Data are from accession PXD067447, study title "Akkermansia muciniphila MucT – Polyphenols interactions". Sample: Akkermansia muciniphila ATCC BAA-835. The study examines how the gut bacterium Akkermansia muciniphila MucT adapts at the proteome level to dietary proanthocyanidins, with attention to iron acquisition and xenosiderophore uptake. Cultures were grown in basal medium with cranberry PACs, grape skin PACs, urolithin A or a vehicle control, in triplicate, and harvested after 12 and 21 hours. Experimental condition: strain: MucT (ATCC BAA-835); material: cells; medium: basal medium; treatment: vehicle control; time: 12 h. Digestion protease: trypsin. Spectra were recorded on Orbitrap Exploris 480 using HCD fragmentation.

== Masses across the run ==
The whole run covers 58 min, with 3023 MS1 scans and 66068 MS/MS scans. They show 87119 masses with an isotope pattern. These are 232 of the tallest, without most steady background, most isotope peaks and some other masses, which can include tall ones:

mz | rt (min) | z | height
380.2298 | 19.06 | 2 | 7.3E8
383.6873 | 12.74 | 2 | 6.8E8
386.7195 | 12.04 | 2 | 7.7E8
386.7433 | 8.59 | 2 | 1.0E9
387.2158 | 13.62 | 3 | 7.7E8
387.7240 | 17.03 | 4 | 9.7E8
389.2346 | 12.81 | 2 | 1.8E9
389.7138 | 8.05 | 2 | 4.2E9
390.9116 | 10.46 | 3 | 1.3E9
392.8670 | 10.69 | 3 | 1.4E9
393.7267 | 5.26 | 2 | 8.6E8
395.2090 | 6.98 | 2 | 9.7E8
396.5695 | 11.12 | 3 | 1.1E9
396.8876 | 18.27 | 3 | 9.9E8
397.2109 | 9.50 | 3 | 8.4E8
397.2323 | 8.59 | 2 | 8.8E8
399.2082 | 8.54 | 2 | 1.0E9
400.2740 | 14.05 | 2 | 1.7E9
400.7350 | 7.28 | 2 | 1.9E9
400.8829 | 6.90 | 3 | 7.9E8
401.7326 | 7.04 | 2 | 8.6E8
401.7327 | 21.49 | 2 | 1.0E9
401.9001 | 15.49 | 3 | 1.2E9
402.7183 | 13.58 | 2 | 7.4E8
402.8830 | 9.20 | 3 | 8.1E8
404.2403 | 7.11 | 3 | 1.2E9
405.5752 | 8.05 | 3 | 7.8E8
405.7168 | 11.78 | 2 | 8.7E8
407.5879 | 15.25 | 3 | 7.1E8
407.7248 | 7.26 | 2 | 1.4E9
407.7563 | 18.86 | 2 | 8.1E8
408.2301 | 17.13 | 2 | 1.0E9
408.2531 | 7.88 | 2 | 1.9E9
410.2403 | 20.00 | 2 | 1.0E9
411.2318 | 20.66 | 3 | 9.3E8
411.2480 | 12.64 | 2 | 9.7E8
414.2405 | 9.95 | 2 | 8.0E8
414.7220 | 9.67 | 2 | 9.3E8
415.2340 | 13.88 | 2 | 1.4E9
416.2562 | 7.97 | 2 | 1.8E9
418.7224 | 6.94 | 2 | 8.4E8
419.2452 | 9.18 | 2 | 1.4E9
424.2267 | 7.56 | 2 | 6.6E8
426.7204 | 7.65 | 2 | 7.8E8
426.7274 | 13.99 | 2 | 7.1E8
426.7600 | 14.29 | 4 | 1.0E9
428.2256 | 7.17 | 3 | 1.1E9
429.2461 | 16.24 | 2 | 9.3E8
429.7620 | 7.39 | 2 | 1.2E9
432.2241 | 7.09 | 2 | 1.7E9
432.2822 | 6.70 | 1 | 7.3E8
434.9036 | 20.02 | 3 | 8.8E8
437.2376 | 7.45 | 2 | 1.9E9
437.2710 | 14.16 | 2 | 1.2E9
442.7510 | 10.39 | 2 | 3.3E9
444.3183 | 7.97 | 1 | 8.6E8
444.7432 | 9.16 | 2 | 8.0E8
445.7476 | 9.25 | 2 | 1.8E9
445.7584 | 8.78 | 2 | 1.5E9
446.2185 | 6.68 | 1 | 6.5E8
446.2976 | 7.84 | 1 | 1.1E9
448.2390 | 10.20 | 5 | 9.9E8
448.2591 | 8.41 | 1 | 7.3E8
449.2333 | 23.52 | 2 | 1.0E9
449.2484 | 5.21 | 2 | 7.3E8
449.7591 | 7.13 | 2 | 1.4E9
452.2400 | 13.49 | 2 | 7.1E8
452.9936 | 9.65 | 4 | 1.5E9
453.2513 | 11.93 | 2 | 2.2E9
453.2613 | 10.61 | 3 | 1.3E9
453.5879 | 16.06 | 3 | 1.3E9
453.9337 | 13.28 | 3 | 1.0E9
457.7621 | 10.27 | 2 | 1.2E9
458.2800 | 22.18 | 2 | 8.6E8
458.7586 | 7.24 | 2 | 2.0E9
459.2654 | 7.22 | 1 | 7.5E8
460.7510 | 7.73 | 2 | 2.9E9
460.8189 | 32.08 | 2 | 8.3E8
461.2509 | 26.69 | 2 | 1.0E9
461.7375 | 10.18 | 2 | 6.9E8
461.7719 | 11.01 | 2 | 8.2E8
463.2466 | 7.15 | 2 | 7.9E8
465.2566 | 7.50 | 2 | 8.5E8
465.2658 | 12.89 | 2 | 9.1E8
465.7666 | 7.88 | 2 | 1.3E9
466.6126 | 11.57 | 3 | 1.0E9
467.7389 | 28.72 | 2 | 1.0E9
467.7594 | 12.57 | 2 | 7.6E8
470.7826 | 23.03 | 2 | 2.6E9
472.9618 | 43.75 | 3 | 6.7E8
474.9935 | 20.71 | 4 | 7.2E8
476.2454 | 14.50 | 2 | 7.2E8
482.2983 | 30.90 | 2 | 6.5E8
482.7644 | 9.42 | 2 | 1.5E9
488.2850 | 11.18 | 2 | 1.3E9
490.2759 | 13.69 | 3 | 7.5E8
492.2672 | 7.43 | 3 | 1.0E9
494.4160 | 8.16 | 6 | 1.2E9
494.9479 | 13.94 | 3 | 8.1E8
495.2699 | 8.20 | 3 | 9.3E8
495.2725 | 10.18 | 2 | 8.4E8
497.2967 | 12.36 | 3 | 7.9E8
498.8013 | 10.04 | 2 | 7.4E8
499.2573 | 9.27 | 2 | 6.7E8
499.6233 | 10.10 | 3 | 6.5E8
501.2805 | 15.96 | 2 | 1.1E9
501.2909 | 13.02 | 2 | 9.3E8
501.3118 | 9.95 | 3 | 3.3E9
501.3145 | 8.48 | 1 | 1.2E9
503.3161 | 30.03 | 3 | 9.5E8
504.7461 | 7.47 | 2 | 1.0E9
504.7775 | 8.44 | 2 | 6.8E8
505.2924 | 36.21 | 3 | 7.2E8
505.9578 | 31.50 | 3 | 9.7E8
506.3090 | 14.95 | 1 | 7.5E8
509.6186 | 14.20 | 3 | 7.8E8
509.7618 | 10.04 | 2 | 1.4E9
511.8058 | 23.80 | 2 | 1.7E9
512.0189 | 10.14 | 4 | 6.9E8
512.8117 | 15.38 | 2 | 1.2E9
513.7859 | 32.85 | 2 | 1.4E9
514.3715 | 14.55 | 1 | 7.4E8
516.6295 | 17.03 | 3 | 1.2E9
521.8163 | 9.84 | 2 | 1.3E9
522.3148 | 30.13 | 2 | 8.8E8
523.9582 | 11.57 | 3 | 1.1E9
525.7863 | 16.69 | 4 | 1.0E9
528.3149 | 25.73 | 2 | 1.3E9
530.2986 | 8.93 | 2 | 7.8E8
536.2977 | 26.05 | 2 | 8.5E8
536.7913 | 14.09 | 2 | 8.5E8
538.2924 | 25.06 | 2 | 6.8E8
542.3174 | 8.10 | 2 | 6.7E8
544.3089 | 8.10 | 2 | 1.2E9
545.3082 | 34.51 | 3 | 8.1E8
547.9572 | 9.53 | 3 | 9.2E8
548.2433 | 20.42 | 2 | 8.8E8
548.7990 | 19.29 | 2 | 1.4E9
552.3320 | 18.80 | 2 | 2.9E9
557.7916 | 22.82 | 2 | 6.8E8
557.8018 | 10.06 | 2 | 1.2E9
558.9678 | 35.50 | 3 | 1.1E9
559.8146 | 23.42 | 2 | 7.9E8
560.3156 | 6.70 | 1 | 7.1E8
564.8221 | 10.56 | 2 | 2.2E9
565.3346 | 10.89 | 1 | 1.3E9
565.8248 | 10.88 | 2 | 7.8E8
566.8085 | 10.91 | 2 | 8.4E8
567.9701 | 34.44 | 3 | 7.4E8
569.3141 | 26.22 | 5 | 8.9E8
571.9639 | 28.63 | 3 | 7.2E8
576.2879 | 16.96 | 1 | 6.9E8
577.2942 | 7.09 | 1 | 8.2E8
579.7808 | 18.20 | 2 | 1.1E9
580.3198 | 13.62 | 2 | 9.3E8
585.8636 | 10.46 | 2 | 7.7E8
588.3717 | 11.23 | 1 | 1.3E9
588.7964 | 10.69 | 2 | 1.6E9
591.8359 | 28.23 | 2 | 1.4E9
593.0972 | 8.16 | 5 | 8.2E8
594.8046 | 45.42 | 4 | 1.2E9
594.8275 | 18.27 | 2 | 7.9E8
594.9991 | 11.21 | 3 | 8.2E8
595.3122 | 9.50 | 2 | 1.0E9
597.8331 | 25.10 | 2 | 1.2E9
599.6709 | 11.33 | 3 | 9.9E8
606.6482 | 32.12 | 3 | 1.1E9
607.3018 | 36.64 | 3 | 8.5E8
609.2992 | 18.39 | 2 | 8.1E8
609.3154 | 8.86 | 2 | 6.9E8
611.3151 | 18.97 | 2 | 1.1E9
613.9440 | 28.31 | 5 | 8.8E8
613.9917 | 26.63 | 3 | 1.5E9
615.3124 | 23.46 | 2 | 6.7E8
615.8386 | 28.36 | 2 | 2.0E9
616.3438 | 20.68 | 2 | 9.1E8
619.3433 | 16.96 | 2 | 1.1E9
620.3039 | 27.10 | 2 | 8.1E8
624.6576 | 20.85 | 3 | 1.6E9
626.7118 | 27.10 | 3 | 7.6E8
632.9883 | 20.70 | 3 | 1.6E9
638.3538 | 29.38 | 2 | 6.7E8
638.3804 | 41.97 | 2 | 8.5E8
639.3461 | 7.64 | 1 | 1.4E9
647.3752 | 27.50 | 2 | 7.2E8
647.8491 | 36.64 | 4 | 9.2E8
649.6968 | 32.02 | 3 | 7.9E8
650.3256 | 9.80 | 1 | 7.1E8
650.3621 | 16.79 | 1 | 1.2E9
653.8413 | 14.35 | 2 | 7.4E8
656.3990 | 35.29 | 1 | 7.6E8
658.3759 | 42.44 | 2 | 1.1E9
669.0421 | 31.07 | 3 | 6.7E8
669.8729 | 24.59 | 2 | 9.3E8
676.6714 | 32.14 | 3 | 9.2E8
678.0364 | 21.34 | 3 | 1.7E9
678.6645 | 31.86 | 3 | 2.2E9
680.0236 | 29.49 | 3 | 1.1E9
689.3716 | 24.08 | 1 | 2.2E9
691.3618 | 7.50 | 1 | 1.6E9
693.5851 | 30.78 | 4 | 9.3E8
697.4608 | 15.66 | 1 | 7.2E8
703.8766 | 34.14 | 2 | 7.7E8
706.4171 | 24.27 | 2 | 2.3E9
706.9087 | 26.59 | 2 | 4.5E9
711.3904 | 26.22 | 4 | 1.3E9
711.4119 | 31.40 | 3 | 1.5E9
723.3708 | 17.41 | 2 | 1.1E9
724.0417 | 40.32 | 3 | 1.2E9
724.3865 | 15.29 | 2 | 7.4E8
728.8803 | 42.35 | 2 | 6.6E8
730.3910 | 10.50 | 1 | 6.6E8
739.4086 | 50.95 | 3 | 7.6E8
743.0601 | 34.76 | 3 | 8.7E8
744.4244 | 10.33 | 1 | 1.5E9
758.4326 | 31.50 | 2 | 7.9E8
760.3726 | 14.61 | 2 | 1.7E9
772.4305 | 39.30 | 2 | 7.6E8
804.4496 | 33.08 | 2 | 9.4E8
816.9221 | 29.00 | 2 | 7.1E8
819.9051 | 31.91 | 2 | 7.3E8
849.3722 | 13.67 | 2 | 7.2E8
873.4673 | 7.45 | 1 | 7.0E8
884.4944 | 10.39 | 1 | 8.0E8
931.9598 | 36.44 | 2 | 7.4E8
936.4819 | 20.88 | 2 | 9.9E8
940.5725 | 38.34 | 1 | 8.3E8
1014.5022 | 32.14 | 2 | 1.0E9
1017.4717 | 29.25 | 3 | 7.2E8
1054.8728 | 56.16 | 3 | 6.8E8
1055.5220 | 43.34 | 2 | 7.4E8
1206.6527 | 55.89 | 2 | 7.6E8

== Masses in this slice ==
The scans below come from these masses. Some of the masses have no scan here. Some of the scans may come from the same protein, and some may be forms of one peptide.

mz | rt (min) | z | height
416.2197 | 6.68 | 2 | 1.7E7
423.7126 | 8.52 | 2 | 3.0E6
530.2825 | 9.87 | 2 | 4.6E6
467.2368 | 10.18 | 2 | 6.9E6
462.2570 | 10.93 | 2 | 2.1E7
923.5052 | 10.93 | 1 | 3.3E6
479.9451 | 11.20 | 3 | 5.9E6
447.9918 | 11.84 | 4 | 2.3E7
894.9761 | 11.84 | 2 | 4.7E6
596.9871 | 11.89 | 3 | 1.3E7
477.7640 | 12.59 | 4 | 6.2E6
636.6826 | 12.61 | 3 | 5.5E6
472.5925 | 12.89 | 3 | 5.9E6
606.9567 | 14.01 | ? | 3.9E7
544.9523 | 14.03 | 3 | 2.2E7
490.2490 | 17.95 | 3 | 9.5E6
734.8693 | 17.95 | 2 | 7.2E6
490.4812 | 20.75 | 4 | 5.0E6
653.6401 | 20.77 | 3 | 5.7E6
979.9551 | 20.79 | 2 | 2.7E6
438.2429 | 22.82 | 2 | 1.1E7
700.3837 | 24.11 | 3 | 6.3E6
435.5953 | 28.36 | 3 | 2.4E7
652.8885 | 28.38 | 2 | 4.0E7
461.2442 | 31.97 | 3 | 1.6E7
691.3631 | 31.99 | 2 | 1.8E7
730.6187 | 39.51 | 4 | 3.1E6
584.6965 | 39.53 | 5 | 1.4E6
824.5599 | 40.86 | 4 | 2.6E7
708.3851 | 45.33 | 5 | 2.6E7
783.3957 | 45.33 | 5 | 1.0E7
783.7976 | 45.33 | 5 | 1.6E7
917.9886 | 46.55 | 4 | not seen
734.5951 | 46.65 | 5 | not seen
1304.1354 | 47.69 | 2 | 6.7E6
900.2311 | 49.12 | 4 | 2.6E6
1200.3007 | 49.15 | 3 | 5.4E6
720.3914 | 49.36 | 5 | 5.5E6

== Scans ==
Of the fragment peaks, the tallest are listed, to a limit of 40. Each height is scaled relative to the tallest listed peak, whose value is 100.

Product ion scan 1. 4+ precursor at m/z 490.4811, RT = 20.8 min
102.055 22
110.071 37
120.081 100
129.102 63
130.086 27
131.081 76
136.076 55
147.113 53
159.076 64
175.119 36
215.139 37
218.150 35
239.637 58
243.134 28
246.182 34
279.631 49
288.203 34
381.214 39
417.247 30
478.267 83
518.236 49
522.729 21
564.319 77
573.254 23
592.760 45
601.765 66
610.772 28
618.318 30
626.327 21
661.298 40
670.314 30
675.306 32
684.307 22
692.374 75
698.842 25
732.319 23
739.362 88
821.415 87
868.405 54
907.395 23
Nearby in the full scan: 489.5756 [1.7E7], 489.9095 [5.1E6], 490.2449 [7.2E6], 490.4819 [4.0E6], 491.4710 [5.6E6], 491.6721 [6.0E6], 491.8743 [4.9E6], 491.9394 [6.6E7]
Peaks accounted for: 147.113 = y1, 218.150 = y2, 381.214 = y3, 478.267 = y4, 239.637 = y4++, 610.772 = b10++, 684.307 = b11++, 129.102 = y1-H2O, 130.086 = y1-NH3, 518.236 = b4-H2O, 907.395 = b7-H2O, 522.729 = b8-H2O++, 573.254 = b9-H2O++, 601.765 = b10-H2O++, 675.306 = b11-H2O++, 732.319 = b12-H2O++, 102.055 = a1, 110.071 = imm. H, 120.081 = imm. F, 136.076 = imm. Y
Peptide candidates:
* ESRYPEYHTGFNPYAK (90%)
Probable co-eluting peptide: SAEQFEIR/2 at m/z 490.25, with 159.076 = b2, 175.119 = y1, 288.203 = y2, 417.247 = y3, 564.319 = y4, 692.374 = y5, 821.415 = y6

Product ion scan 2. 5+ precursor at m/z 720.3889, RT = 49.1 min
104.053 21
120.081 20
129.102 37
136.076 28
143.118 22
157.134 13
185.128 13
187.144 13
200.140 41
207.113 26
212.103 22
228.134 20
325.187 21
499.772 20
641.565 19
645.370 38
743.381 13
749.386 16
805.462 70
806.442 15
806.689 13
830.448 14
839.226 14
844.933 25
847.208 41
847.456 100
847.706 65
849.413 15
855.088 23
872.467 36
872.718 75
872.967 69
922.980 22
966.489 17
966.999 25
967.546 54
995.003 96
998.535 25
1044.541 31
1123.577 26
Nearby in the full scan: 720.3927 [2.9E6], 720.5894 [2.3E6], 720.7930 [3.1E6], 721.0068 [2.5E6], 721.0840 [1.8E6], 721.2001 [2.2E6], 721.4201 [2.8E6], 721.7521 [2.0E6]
Peaks accounted for: 844.933 = y14++, 922.980 = y16++, 966.489 = y17++, 995.003 = y18++, 1044.541 = y19++, 1123.577 = y21++, 749.386 = y21+++, 998.535 = b9, 499.772 = b9++, 805.462 = b16++, 228.134 = int(GLG), 104.053 = imm. M, 136.076 = imm. Y, 966.999 = y17++ 13C
Peptide candidates:
* MTEKPIQLGLAGLGTVGSGVYETLCRNHALLEAR (60%)
* another sequence or form (40%)

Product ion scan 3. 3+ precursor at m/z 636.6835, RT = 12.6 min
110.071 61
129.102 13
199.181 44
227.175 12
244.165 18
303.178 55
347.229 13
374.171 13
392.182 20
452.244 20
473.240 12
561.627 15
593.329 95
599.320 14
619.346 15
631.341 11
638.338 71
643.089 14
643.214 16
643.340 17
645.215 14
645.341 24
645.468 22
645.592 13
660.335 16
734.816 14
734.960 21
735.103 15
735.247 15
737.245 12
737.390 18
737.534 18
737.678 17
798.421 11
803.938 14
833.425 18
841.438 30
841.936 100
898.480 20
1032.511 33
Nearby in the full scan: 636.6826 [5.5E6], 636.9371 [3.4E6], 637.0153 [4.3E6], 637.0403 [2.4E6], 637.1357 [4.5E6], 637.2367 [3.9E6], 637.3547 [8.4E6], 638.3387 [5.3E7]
Peaks accounted for: 303.178 = y2, 660.335 = y5, 841.438 = y14++, 227.175 = b2, 199.181 = a2, 110.071 = imm. H
Peptide candidates:
* LLSANHLKENKELDQR (60%)
* another sequence or form (40%)

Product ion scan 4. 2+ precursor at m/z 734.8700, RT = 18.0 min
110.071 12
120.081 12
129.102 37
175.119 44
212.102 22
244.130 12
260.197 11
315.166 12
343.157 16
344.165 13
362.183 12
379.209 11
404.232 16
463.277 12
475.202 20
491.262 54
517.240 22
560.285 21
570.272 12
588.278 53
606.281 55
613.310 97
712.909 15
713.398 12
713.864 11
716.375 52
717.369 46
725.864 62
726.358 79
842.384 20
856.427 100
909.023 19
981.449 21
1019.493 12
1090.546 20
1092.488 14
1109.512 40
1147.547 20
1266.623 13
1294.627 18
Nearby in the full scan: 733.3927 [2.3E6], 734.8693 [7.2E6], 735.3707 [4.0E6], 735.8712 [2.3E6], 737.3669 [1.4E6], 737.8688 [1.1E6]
Peaks accounted for: 175.119 = y1, 379.209 = y3, 613.310 = y5, 842.384 = y7, 856.427 = b8, 1019.493 = b9, 1147.547 = b11, 1294.627 = b12, 362.183 = y3-NH3, 981.449 = y8-NH3, 1109.512 = y9-NH3, 212.102 = b3-H2O, 1266.623 = a12, 725.864 = precursor-H2O++, 726.358 = precursor-NH3++, 120.081 = imm. F
Peptide candidates:
* ASAIQRNDYAGFR (99%)

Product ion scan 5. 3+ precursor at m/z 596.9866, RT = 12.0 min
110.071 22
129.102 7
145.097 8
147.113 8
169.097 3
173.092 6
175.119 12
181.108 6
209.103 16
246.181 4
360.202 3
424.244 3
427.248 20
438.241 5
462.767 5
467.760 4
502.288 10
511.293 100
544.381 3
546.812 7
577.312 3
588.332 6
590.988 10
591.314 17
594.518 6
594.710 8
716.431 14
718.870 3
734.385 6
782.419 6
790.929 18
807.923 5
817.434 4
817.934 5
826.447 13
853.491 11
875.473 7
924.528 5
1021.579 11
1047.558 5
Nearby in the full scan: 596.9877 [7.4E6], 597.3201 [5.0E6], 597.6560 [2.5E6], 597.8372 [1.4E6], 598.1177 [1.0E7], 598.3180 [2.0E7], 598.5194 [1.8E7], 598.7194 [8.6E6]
Peaks accounted for: 175.119 = y1, 734.385 = y12++, 790.929 = y13++, 826.447 = y14++, 209.103 = b2, 807.923 = b14++, 782.419 = y13-NH3++, 817.934 = y14-NH3++, 181.108 = a2, 590.988 = precursor-H2O+++, 591.314 = precursor-NH3+++, 110.071 = imm. H
Peptide candidates:
* HALEQAERLPEPSRR (90%)

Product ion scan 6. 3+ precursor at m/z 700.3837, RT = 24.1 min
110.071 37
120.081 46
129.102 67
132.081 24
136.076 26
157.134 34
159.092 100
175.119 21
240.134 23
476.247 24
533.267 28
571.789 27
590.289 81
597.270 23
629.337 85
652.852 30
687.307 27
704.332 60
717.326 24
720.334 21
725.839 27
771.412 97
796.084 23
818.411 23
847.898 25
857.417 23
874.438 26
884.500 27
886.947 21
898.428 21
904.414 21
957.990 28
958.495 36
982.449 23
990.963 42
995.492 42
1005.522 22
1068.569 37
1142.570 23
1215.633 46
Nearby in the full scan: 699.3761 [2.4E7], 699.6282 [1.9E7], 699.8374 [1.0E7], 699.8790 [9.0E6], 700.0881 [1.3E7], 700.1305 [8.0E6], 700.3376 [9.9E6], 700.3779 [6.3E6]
Peaks accounted for: 175.119 = y1, 629.337 = y5, 771.412 = y7, 884.500 = y8, 1068.569 = b10, 1215.633 = b11, 240.134 = int(AAP), 120.081 = imm. F
Peptide candidates:
* KALAQLQEEGFIAAPDKNR (90%)

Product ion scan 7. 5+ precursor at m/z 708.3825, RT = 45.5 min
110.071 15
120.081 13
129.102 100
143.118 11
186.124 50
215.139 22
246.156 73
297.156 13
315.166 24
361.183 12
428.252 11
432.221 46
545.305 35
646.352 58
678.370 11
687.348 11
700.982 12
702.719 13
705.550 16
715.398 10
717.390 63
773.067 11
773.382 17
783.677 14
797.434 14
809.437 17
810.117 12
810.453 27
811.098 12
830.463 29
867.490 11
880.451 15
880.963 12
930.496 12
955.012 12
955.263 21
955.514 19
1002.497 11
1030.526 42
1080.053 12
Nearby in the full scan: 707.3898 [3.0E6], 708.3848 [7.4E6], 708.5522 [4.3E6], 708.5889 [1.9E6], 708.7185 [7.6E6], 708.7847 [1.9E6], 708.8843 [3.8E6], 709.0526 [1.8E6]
Peaks accounted for: 246.156 = y2, 880.451 = y14++, 1030.526 = y18++, 687.348 = y18+++, 1080.053 = y19++, 773.067 = y21+++, 867.490 = b8, 315.166 = int(GTVG), 110.071 = imm. H
Peptide candidates:
* TEKPIQLGLAGLGTVGSGVYETLC[+71.0371]RNHALLEAR (30%)
* another sequence or form (70%)

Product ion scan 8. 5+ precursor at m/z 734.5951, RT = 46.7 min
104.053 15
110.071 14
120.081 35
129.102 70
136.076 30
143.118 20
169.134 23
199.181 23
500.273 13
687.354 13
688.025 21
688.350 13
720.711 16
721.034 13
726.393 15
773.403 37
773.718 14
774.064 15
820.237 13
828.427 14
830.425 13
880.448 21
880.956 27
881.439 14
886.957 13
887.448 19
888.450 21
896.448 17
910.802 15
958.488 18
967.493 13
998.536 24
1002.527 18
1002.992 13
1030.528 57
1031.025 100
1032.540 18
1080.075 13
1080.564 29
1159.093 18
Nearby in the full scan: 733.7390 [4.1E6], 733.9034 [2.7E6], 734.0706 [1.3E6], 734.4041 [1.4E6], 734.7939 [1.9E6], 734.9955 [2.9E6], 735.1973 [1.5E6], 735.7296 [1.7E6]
Peaks accounted for: 880.448 = y14++, 958.488 = y16++, 1030.528 = y18++, 687.354 = y18+++, 1080.075 = y19++, 1159.093 = y21++, 828.427 = b7, 998.536 = b9, 104.053 = imm. M, 110.071 = imm. H, 136.076 = imm. Y, 880.956 = y14++ 13C, 1031.025 = y18++ 13C
Peptide candidates:
* MTEKPIQLGLAGLGTVGSGVYETLC[+71.0371]RNHALLEAR (30%)
* another sequence or form (70%)

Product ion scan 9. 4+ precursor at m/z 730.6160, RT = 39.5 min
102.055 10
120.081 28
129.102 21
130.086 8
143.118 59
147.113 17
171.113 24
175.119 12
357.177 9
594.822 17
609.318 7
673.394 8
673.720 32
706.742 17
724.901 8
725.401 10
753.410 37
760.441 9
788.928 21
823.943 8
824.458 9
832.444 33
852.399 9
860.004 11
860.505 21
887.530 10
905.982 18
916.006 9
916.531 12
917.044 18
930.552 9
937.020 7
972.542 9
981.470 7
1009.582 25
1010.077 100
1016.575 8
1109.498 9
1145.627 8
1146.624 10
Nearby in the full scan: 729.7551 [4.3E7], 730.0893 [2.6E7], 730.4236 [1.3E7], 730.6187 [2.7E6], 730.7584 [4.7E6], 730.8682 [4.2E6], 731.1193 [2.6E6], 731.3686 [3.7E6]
Peaks accounted for: 175.119 = y1, 594.822 = y9++, 724.901 = y11++, 753.410 = y12++, 788.928 = y13++, 832.444 = y14++, 905.982 = y15++, 609.318 = b5, 852.399 = b7, 1109.498 = b9, 357.177 = int(LNE), 102.055 = imm. E, 120.081 = imm. F, 725.401 = y11++ 13C
Peptide candidates:
* MNHLLNEEQFSAGFLPAWFEARRR (90%)

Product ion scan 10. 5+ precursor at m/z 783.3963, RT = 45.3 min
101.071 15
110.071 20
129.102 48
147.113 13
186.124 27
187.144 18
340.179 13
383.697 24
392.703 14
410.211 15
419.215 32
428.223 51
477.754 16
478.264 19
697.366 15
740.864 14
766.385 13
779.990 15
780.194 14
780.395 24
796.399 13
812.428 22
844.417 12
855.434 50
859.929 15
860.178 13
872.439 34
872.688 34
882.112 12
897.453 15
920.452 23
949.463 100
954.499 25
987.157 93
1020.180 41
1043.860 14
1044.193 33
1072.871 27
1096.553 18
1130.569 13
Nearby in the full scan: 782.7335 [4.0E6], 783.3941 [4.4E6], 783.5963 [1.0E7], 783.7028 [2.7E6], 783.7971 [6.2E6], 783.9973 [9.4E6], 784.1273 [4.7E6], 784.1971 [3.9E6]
Peaks accounted for: 147.113 = y1, 478.264 = y4, 796.399 = y7, 897.453 = y8, 844.417 = y21+++, 882.112 = y22+++, 920.452 = y23+++, 949.463 = y24+++, 987.157 = y25+++, 1020.180 = y26+++, 1043.860 = y27+++, 1072.871 = y28+++, 1096.553 = y29+++, 428.223 = b5, 697.366 = b8, 392.703 = b9++, 855.434 = b10, 954.499 = b11, 477.754 = b11++, 129.102 = y1-H2O, 410.211 = b5-H2O, 340.179 = b8-H2O++, 766.385 = b9-H2O, 383.697 = b9-H2O++, 419.215 = b10-H2O++, 101.071 = a2, 779.990 = precursor-NH3^5, 186.124 = int(GK), 110.071 = imm. H, 780.194 = precursor-NH3^5 13C, 780.395 = precursor-NH3^5 13C2, 1044.193 = y27+++ 13C
Peptide candidates:
* GAGKNPTASAVISDIITAMRESRYPEYHTGFNPYAK (90%)

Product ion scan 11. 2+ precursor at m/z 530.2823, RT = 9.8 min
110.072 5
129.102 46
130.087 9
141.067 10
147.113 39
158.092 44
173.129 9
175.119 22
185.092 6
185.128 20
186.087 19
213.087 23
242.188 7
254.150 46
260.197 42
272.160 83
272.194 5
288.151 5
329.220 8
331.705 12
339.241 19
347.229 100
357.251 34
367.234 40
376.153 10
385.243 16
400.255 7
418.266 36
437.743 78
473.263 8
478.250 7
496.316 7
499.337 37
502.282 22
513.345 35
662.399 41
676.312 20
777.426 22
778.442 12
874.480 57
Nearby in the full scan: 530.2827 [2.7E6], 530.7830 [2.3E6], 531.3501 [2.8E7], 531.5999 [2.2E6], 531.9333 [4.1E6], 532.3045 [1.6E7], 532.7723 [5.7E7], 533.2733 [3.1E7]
Peaks accounted for: 175.119 = y1, 499.337 = y4, 662.399 = y5, 331.705 = y5++, 777.426 = y6, 874.480 = y7, 437.743 = y7++, 473.263 = y8++, 186.087 = b2, 158.092 = a2, 376.153 = int(PDY)
Peptide candidates:
* NAPDYPVKR (99%)

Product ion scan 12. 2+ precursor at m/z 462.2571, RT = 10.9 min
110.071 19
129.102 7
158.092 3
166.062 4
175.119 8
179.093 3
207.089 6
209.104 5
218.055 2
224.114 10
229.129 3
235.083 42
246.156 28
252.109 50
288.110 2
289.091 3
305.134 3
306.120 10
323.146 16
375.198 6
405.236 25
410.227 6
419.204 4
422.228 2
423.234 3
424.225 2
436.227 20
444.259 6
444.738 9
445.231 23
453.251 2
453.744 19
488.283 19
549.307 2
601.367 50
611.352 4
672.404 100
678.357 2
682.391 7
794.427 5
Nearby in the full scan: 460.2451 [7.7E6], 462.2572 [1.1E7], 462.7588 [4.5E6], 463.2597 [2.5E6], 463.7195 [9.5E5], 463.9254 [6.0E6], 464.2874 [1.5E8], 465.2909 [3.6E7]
Peaks accounted for: 175.119 = y1, 246.156 = y2, 375.198 = y3, 488.283 = y4, 601.367 = y5, 672.404 = y6, 405.236 = y7++, 252.109 = b2, 323.146 = b3, 436.227 = b4, 678.357 = b6, 158.092 = y1-NH3, 229.129 = y2-NH3, 235.083 = b2-NH3, 305.134 = b3-H2O, 306.120 = b3-NH3, 419.204 = b4-NH3, 224.114 = a2, 453.251 = precursor-H2O++, 453.744 = precursor-NH3++, 209.104 = int(HA), 110.071 = imm. H
Peptide candidates:
* NHALLEAR (99%)

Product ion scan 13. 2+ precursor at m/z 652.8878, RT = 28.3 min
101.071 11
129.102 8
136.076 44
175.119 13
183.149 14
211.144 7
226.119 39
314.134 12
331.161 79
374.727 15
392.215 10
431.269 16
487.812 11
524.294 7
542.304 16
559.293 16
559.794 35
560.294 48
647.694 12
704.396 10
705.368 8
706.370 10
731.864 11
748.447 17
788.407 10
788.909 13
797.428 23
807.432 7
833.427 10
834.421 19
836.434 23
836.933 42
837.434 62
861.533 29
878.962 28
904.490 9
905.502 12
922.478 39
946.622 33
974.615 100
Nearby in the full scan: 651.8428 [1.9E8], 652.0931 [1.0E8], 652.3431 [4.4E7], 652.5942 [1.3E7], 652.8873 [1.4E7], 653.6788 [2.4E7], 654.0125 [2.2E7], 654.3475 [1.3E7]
Peaks accounted for: 331.161 = y3, 748.447 = b6, 374.727 = b6++, 861.533 = b7, 431.269 = b7++, 974.615 = b8, 487.812 = b8++, 314.134 = y3-NH3, 946.622 = a8, 101.071 = imm. Q
Peptide candidates:
* VLRIEHLLPQS (90%)

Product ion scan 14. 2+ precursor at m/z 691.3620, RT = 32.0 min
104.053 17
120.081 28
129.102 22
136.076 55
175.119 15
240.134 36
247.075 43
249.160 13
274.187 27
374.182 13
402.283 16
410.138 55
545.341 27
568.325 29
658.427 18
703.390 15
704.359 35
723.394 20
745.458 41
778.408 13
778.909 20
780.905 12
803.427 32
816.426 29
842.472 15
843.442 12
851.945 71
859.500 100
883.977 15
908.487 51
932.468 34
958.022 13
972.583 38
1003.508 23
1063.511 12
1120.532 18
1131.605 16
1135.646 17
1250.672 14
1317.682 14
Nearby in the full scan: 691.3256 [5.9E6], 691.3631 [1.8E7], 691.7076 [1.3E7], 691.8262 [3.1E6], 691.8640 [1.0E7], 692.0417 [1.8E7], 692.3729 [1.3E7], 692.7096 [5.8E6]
Peaks accounted for: 545.341 = y4, 658.427 = y5, 745.458 = y6, 859.500 = y7, 972.583 = y8, 1135.646 = y9, 568.325 = y9++, 1250.672 = y10, 247.075 = b2, 410.138 = b3, 129.102 = y1-H2O, 842.472 = y7-NH3, 104.053 = imm. M, 136.076 = imm. Y
Peptide candidates:
* MDYLNSILERK (99%)
Probable co-eluting peptide: GTVIAADKWKNWWDKVR/3 at m/z 691.71, with 175.119 = y1, 274.187 = y2, 402.283 = y3, 703.390 = y5, 1003.508 = y7, 1131.605 = y8, 1317.682 = y9

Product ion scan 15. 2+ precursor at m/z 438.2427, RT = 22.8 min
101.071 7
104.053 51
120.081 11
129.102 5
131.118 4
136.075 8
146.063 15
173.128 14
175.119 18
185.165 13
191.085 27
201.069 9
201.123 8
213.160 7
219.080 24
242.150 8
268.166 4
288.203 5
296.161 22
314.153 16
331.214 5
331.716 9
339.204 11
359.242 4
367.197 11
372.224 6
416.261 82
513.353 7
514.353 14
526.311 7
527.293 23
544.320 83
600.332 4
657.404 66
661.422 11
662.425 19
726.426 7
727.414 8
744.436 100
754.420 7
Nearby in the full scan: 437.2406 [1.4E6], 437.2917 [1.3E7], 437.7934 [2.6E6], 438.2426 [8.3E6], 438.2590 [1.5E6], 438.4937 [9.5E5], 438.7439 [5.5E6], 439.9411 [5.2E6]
Peaks accounted for: 175.119 = y1, 288.203 = y2, 359.242 = y3, 416.261 = y4, 544.320 = y5, 657.404 = y6, 744.436 = y7, 219.080 = b2, 527.293 = y5-NH3, 726.426 = y7-H2O, 727.414 = y7-NH3, 201.069 = b2-H2O, 314.153 = b3-H2O, 191.085 = a2, 173.128 = int(SL-CO), 201.123 = int(SL), 242.150 = int(LQ), 101.071 = imm. Q, 104.053 = imm. M
Peptide candidates:
* MSLQGALR (99%)

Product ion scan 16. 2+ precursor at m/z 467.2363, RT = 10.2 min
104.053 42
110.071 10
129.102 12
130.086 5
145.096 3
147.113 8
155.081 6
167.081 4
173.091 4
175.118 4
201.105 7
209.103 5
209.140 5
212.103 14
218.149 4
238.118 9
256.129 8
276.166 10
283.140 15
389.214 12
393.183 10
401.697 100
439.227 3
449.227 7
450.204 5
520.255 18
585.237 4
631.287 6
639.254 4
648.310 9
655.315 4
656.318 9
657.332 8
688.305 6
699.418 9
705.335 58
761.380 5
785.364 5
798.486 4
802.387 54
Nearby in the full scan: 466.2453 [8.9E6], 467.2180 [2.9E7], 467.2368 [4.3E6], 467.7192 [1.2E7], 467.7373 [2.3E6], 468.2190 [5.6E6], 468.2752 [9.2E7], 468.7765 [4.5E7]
Peaks accounted for: 175.118 = y1, 276.166 = y2, 761.380 = y7, 173.091 = b2, 155.081 = b2-H2O, 145.096 = a2
Peptide candidates:
* TAADLGETR (90%)
Probable co-eluting peptide: MPGQMGNAK/2 at m/z 467.22, with 147.113 = y1, 218.149 = y2, 389.214 = y4, 520.255 = y5, 648.310 = y6, 705.335 = y7, 802.387 = y8

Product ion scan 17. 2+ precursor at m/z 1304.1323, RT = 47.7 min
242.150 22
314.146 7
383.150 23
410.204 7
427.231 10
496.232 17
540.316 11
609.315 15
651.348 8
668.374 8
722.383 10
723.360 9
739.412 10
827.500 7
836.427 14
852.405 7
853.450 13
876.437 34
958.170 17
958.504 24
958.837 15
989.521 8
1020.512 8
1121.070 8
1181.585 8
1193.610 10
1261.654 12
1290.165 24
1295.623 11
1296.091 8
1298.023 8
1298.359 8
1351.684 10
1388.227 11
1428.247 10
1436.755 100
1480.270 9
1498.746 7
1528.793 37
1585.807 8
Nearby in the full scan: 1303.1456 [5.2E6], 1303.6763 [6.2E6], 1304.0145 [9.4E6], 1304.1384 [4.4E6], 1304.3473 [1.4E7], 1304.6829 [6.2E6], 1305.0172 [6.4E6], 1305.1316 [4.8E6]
Peaks accounted for: 876.437 = y7, 989.521 = y8, 1193.610 = y10, 1351.684 = y12, 1498.746 = y13, 1181.585 = y20++, 383.150 = b3, 496.232 = b4, 609.315 = b5, 723.360 = b6, 852.405 = b7, 1295.623 = precursor-NH3++
Peptide candidates:
* MNHLLNEEQFSAGFLPAWFEAR (99%)

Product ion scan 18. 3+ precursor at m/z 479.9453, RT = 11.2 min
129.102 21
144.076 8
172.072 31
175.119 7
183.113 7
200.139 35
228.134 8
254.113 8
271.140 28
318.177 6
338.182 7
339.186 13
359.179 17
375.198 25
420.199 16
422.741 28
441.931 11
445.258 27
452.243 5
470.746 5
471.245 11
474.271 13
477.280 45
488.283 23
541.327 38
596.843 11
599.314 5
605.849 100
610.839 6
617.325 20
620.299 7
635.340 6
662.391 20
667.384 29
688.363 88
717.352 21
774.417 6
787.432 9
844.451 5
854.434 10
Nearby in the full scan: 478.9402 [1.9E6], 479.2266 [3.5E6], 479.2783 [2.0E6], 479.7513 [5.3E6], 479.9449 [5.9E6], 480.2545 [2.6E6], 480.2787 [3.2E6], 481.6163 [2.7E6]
Peaks accounted for: 175.119 = y1, 477.280 = y8++, 541.327 = y9++, 605.849 = y10++, 662.391 = y11++, 441.931 = y11+++, 228.134 = b2, 596.843 = y10-H2O++, 200.139 = a2, 474.271 = precursor-NH3+++
Peptide candidates:
* NLEKPRETVVPR (90%)

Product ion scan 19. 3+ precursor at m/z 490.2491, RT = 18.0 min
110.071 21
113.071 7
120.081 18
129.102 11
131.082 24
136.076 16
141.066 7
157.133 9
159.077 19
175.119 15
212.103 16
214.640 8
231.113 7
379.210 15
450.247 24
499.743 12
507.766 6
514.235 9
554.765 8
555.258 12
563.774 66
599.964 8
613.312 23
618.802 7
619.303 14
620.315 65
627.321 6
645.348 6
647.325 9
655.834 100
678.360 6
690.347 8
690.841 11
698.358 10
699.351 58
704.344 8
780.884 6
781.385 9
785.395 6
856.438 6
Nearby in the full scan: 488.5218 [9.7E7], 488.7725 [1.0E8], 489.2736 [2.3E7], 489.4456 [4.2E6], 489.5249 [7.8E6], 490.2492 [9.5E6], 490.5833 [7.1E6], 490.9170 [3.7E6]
The same neutral mass as scan 4, at another charge and at about the same time. The peaks in common include that scan's y1, y3 and y5.
Peaks accounted for: 175.119 = y1, 379.210 = y3, 450.247 = y4, 613.312 = y5, 499.743 = y8++, 563.774 = y9++, 620.315 = y10++, 655.834 = y11++, 699.351 = y12++, 159.077 = b2, 554.765 = y9-H2O++, 555.258 = y9-NH3++, 647.325 = y11-NH3++, 690.347 = y12-H2O++, 690.841 = y12-NH3++, 141.066 = b2-H2O, 212.103 = b3-H2O, 131.082 = a2, 514.235 = int(QRND), 120.081 = imm. F, 136.076 = imm. Y
Peptide candidates:
* ASAIQRNDYAGFR (99%)

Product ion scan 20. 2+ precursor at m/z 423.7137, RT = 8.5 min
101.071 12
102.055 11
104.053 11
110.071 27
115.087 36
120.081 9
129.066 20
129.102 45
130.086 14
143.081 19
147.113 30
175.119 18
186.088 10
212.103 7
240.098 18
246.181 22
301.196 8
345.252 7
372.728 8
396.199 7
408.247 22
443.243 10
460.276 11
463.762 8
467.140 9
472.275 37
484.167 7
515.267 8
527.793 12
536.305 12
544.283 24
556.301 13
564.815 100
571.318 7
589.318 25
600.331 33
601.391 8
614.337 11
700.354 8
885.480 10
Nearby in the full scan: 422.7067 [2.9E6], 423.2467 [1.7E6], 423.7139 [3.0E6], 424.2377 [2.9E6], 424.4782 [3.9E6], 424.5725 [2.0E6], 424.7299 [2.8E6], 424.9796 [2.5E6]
Peaks accounted for: 147.113 = y1, 246.181 = y2, 345.252 = y3, 460.276 = y4, 589.318 = y5, 129.102 = y1-H2O, 130.086 = y1-NH3, 700.354 = y6-NH3, 240.098 = b2-H2O, 484.167 = b4-H2O, 102.055 = a1, 101.071 = imm. Q
Peptide candidates:
* EQEDVVK (99%)

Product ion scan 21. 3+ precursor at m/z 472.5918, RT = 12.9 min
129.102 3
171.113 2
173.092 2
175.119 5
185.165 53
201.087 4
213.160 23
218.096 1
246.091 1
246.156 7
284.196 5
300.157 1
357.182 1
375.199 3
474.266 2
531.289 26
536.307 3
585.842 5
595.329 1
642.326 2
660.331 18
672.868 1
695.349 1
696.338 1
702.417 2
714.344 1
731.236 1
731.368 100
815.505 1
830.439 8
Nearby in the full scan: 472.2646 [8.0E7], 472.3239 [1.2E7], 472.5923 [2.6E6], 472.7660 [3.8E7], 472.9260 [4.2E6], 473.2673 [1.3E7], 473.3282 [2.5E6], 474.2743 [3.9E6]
Peaks accounted for: no ion series assigned
Peptide candidates: unknown
A peptide near this m/z would explain some peaks: LVAEGVEAR/2 at m/z 472.26, with 175.119 = y1, 213.160 = b2, 246.156 = y2, 284.196 = b3, 375.199 = y3, 474.266 = y4, 531.289 = y5, 660.331 = y6, 731.368 = y7, 830.439 = y8

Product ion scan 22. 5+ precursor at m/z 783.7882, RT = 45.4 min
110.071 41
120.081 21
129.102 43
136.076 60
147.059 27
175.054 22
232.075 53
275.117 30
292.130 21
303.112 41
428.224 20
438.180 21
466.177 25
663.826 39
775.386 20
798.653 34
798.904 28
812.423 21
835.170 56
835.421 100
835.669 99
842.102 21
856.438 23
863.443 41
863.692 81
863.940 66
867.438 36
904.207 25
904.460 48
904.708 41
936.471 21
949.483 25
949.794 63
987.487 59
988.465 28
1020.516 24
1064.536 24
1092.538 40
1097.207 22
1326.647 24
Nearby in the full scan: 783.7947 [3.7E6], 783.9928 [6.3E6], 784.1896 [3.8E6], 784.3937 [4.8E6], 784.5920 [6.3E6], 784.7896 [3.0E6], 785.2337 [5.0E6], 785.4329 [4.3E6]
Peaks accounted for: 1097.207 = y29+++, 428.224 = b5, 129.102 = y1-H2O, 110.071 = imm. H, 120.081 = imm. F, 136.076 = imm. Y
Peptide candidates:
* GAGKNPTASAVISDVITAM[+15.9949]RESRYPEYHTGFNPYAK (60%)
* another sequence or form (40%)
Probable co-eluting peptide: ACGAYLFVDMAHIAGLVAGGQHPNPVPHADFVSSTTHK/5 at m/z 783.99, with 175.054 = b2, 232.075 = b3, 303.112 = b4, 466.177 = b5, 1092.538 = y10, 1326.647 = y12

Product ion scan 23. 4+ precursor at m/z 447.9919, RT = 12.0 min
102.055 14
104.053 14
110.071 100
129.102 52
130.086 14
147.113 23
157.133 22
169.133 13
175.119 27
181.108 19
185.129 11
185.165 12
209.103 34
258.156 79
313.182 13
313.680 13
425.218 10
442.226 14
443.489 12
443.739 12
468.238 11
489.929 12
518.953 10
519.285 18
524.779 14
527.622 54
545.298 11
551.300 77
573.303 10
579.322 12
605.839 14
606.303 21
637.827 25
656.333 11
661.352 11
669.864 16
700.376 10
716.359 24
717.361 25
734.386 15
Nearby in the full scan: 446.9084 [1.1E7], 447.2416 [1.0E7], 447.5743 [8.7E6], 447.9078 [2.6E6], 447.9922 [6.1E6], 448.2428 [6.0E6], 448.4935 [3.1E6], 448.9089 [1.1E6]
The same neutral mass as scan 5, in a different charge state and at about the same time. The peaks in common include that scan's b2, y1 and y12++.
Peaks accounted for: 175.119 = y1, 258.156 = y4++, 605.839 = y10++, 669.864 = y11++, 734.386 = y12++, 489.929 = y12+++, 527.622 = y13+++, 551.300 = y14+++, 209.103 = b2, 468.238 = b8++, 524.779 = b9++, 573.303 = b10++, 637.827 = b11++, 661.352 = y11-NH3++, 181.108 = a2, 443.489 = precursor-H2O++++, 443.739 = precursor-NH3++++, 157.133 = int(AL-CO), 185.129 = int(AL), 442.226 = int(ALEQ), 102.055 = imm. E, 110.071 = imm. H
Peptide candidates:
* HALEQAERLPEPSRR (99%)

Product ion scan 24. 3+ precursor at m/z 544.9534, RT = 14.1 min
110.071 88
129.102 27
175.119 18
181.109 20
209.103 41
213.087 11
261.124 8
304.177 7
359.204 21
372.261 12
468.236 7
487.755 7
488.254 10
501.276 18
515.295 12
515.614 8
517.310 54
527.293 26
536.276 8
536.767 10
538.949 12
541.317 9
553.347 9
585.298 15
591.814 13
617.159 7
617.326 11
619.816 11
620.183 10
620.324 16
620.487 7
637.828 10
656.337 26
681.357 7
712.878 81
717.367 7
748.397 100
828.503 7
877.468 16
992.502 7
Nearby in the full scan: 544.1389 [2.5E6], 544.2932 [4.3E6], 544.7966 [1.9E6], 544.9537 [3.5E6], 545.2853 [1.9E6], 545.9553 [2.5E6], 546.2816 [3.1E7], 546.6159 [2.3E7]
Relative to scan 5, the neutral mass is about 156.10 Da lighter. Shared peaks include that scan's b2 and y1. Moved by the same mass, divided by the ion's charge: scan 5's y12++ to 656.337 (y11++ here), y13++ to 712.878 (y12++ here), y14++ to 748.397 (y13++ here).
Peaks accounted for: 175.119 = y1, 359.204 = y3, 585.298 = y5, 591.814 = y10++, 656.337 = y11++, 712.878 = y12++, 748.397 = y13++, 209.103 = b2, 468.236 = b8++, 637.828 = b11++, 681.357 = y6-NH3, 304.177 = b3-H2O, 181.109 = a2, 538.949 = precursor-H2O+++, 110.071 = imm. H
Peptide candidates:
* HALEQAERLPEPSR (99%)

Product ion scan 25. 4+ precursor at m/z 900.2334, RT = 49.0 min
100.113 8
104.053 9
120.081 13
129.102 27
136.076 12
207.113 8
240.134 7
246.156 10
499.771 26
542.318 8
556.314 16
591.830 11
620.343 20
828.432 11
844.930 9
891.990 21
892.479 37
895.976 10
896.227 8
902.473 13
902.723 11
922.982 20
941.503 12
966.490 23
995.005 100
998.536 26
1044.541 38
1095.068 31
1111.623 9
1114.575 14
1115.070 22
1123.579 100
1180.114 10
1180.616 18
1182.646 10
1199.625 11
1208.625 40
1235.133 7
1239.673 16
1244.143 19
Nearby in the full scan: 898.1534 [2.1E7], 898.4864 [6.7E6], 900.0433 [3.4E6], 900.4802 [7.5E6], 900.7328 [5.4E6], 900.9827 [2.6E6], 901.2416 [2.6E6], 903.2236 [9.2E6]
Peaks accounted for: 246.156 = y2, 844.930 = y14++, 922.982 = y16++, 966.490 = y17++, 995.005 = y18++, 1044.541 = y19++, 1095.068 = y20++, 1123.579 = y21++, 1180.114 = y22++, 1244.143 = y24++, 828.432 = b7, 941.503 = b8, 998.536 = b9, 499.771 = b9++, 1111.623 = b10, 556.314 = b10++, 1182.646 = b11, 591.830 = b11++, 1239.673 = b12, 620.343 = b12++, 1208.625 = b24++, 892.479 = b26+++, 1114.575 = y21-H2O++, 1115.070 = y21-NH3++, 1235.133 = y24-H2O++, 1199.625 = b24-H2O++, 895.976 = precursor-NH3++++, 104.053 = imm. M, 136.076 = imm. Y, 896.227 = precursor-NH3++++ 13C, 1180.616 = y22++ 13C
Peptide candidates:
* MTEKPIQLGLAGLGTVGSGVYETLCRNHALLEAR (90%)

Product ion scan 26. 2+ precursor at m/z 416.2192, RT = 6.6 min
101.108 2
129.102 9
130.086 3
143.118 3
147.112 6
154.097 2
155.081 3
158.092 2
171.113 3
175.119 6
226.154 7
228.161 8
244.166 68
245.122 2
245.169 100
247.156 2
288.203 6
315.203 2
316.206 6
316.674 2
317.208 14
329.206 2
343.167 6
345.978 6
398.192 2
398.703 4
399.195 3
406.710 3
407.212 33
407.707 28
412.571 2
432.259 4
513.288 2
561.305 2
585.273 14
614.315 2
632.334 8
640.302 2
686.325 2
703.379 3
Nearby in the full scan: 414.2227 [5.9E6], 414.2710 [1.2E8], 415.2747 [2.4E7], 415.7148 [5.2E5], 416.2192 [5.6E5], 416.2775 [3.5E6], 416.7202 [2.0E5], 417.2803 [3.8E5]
Peaks accounted for: 147.112 = y1, 432.259 = y3, 561.305 = y4, 632.334 = y5, 316.674 = y5++, 703.379 = y6, 343.167 = b6++, 129.102 = y1-H2O, 130.086 = y1-NH3, 614.315 = y5-H2O, 407.212 = precursor-H2O++, 407.707 = precursor-NH3++, 101.108 = imm. K
Peptide candidates:
* QAAEREK (99%)

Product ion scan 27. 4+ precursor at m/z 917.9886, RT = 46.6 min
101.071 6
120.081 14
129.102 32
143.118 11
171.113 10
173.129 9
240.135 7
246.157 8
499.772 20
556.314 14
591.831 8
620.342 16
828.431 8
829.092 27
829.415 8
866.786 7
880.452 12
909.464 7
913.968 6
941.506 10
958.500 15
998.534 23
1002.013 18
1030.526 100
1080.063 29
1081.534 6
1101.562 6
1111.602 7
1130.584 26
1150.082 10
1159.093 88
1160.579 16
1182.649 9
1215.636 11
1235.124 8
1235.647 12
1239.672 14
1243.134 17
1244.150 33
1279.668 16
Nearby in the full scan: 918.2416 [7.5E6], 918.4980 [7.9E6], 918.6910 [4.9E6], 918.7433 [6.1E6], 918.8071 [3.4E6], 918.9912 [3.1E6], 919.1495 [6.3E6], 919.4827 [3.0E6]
Peaks accounted for: 246.157 = y2, 880.452 = y14++, 958.500 = y16++, 1002.013 = y17++, 1030.526 = y18++, 1080.063 = y19++, 1130.584 = y20++, 1159.093 = y21++, 1215.636 = y22++, 1244.150 = y23++, 1279.668 = y24++, 828.431 = b7, 941.506 = b8, 998.534 = b9, 499.772 = b9++, 556.314 = b10++, 1182.649 = b11, 591.831 = b11++, 1239.672 = b12, 620.342 = b12++, 1235.647 = y10-H2O, 1150.082 = y21-H2O++, 1235.124 = y23-H2O++, 143.118 = int(LG-CO), 171.113 = int(LG), 101.071 = imm. Q
Peptide candidates:
* MTEKPIQLGLAGLGTVGSGVYETLC[+71.0371]RNHALLEAR (30%)
* another sequence or form (70%)

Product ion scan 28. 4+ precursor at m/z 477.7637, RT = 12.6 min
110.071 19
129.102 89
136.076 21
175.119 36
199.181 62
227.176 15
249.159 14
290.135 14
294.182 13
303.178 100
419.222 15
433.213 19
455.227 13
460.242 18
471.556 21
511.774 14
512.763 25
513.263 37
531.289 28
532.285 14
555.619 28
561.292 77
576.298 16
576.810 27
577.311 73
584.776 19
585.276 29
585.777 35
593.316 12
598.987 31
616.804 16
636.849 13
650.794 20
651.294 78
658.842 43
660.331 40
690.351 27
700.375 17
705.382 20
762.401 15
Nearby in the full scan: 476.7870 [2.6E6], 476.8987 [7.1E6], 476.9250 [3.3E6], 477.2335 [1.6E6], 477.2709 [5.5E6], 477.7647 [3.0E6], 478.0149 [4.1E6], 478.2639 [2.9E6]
Peaks accounted for: 175.119 = y1, 303.178 = y2, 531.289 = y4, 660.331 = y5, 636.849 = y10++, 705.382 = y11++, 762.401 = y12++, 532.285 = y13+++, 561.292 = y14+++, 598.987 = y15+++, 227.176 = b2, 199.181 = a2, 110.071 = imm. H
Peptide candidates:
* LLSANHLKENKELDQR (99%)

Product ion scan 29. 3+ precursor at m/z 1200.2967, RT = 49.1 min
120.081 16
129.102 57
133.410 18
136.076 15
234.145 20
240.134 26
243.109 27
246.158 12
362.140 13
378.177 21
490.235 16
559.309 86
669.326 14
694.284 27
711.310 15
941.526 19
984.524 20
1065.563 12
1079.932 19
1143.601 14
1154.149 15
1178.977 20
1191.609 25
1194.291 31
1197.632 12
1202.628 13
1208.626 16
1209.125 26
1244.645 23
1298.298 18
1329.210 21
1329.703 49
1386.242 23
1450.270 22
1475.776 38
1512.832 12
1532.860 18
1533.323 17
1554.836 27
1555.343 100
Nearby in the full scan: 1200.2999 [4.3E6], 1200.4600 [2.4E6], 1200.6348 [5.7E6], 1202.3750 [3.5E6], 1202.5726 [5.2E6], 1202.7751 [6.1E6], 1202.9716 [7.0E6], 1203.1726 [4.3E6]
Peaks accounted for: 246.158 = y2, 1209.125 = y23++, 1244.645 = y24++, 1329.703 = y26++, 1386.242 = y27++, 1450.270 = y28++, 1555.343 = y30++, 1079.932 = y31+++, 362.140 = b3, 490.235 = b4, 941.526 = b8, 1143.601 = b23-NH3++, 1329.210 = b26-H2O++, 1194.291 = precursor-H2O+++, 136.076 = imm. Y
Peptide candidates:
* MTEKPIQLGLAGLGTVGSGVYETLCRN[+0.9840]HALLEAR (65%)
* another sequence or form (35%)

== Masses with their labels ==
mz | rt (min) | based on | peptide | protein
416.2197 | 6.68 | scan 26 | QAAEREK | Lipolytic protein G-D-S-L family (B2UQW3)
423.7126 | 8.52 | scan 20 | EQEDVVK | Protein serine/threonine phosphatase (B2UQ96)
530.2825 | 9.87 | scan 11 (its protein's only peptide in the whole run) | NAPDYPVKR | Cation diffusion facilitator family transporter (B2UQ12) (rests on one peptide)
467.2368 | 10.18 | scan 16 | TAADLGETR | indole-3-glycerol-phosphate synthase (B2UP20)
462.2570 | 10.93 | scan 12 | NHALLEAR | Homoserine dehydrogenase (B2UNR1)
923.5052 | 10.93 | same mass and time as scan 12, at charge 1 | NHALLEAR | Homoserine dehydrogenase (B2UNR1)
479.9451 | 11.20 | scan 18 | NLEKPRETVVPR | Homoserine dehydrogenase (B2UNR1)
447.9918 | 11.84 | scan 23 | HALEQAERLPEPSRR | SufBD protein (B2UNV7)
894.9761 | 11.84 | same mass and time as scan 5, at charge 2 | HALEQAERLPEPSRR | SufBD protein (B2UNV7)
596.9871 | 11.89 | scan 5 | HALEQAERLPEPSRR | SufBD protein (B2UNV7)
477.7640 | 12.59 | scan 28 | LLSANHLKENKELDQR | SufBD protein (B2UNV7)
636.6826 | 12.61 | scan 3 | LLSANHLKENKELDQR (uncertain) | SufBD protein (B2UNV7), if the peptide is right
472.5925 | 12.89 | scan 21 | unknown | -
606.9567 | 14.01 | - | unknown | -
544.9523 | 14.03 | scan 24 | HALEQAERLPEPSR | SufBD protein (B2UNV7)
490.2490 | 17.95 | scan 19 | ASAIQRNDYAGFR | indole-3-glycerol-phosphate synthase (B2UP20)
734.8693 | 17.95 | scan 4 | ASAIQRNDYAGFR | indole-3-glycerol-phosphate synthase (B2UP20)
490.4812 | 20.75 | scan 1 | ESRYPEYHTGFNPYAK | Homoserine dehydrogenase (B2UNR1)
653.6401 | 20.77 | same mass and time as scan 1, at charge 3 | ESRYPEYHTGFNPYAK | Homoserine dehydrogenase (B2UNR1)
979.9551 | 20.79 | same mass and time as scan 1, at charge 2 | ESRYPEYHTGFNPYAK | Homoserine dehydrogenase (B2UNR1)
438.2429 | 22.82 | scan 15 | MSLQGALR | Protein serine/threonine phosphatase (B2UQ96)
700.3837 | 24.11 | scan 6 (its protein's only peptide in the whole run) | KALAQLQEEGFIAAPDKNR | Regulatory protein GntR HTH (B2UPI4) (rests on one peptide)
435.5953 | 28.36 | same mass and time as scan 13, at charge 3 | VLRIEHLLPQS | Homoserine dehydrogenase (B2UNR1)
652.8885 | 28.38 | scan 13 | VLRIEHLLPQS | Homoserine dehydrogenase (B2UNR1)
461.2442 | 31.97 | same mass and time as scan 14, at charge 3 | MDYLNSILERK | indole-3-glycerol-phosphate synthase (B2UP20)
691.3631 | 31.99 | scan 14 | MDYLNSILERK | indole-3-glycerol-phosphate synthase (B2UP20)
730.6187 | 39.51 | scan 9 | MNHLLNEEQFSAGFLPAWFEARRR | SufBD protein (B2UNV7)
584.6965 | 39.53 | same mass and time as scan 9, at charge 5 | MNHLLNEEQFSAGFLPAWFEARRR | SufBD protein (B2UNV7)
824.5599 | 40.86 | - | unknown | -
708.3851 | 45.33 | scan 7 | TEKPIQLGLAGLGTVGSGVYETLC[+71.0371]RNHALLEAR (only a guess) | Homoserine dehydrogenase (B2UNR1), if the peptide is right
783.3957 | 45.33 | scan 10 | GAGKNPTASAVISDIITAMRESRYPEYHTGFNPYAK | Homoserine dehydrogenase (B2UNR1)
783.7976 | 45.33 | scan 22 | GAGKNPTASAVISDVITAM[+15.9949]RESRYPEYHTGFNPYAK (uncertain) | a variant or close relative of Homoserine dehydrogenase (B2UNR1), if the peptide is right
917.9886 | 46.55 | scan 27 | MTEKPIQLGLAGLGTVGSGVYETLC[+71.0371]RNHALLEAR (only a guess) | Homoserine dehydrogenase (B2UNR1), if the peptide is right
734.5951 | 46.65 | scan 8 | MTEKPIQLGLAGLGTVGSGVYETLC[+71.0371]RNHALLEAR (only a guess) | Homoserine dehydrogenase (B2UNR1), if the peptide is right
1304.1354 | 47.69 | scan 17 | MNHLLNEEQFSAGFLPAWFEAR | SufBD protein (B2UNV7)
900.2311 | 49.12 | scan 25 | MTEKPIQLGLAGLGTVGSGVYETLCRNHALLEAR | Homoserine dehydrogenase (B2UNR1)
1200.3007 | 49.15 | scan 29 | MTEKPIQLGLAGLGTVGSGVYETLCRN[+0.9840]HALLEAR (uncertain) | Homoserine dehydrogenase (B2UNR1), if the peptide is right
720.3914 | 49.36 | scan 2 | MTEKPIQLGLAGLGTVGSGVYETLCRNHALLEAR (uncertain) | Homoserine dehydrogenase (B2UNR1), if the peptide is right

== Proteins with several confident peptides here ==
- Scans 1, 10, 12, 13, 18 and 25: 6 peptides of Homoserine dehydrogenase (Amuc_1964, B2UNR1). These scans cover residues 1-34, 48-59, 305-340 and 432-442 of its 442 residues. Scans 2, 7, 8, 22, 27 and 29 may belong here too.
- Scans 4, 14, 16 and 19: 3 peptides of indole-3-glycerol-phosphate synthase (Amuc_0552, B2UP20). These scans cover residues 1-11 and 27-48 of its 261 residues.
- Scans 5, 9, 17, 23, 24 and 28: 5 peptides of SufBD protein (Amuc_0489, B2UNV7). These scans cover residues 1-39 and 271-286 of its 417 residues. Scan 3 may belong here too.
- Scans 15 and 20: 2 peptides of Protein serine/threonine phosphatase (Amuc_0797, B2UQ96). These scans cover residues 22-28 and 155-162 of its 261 residues.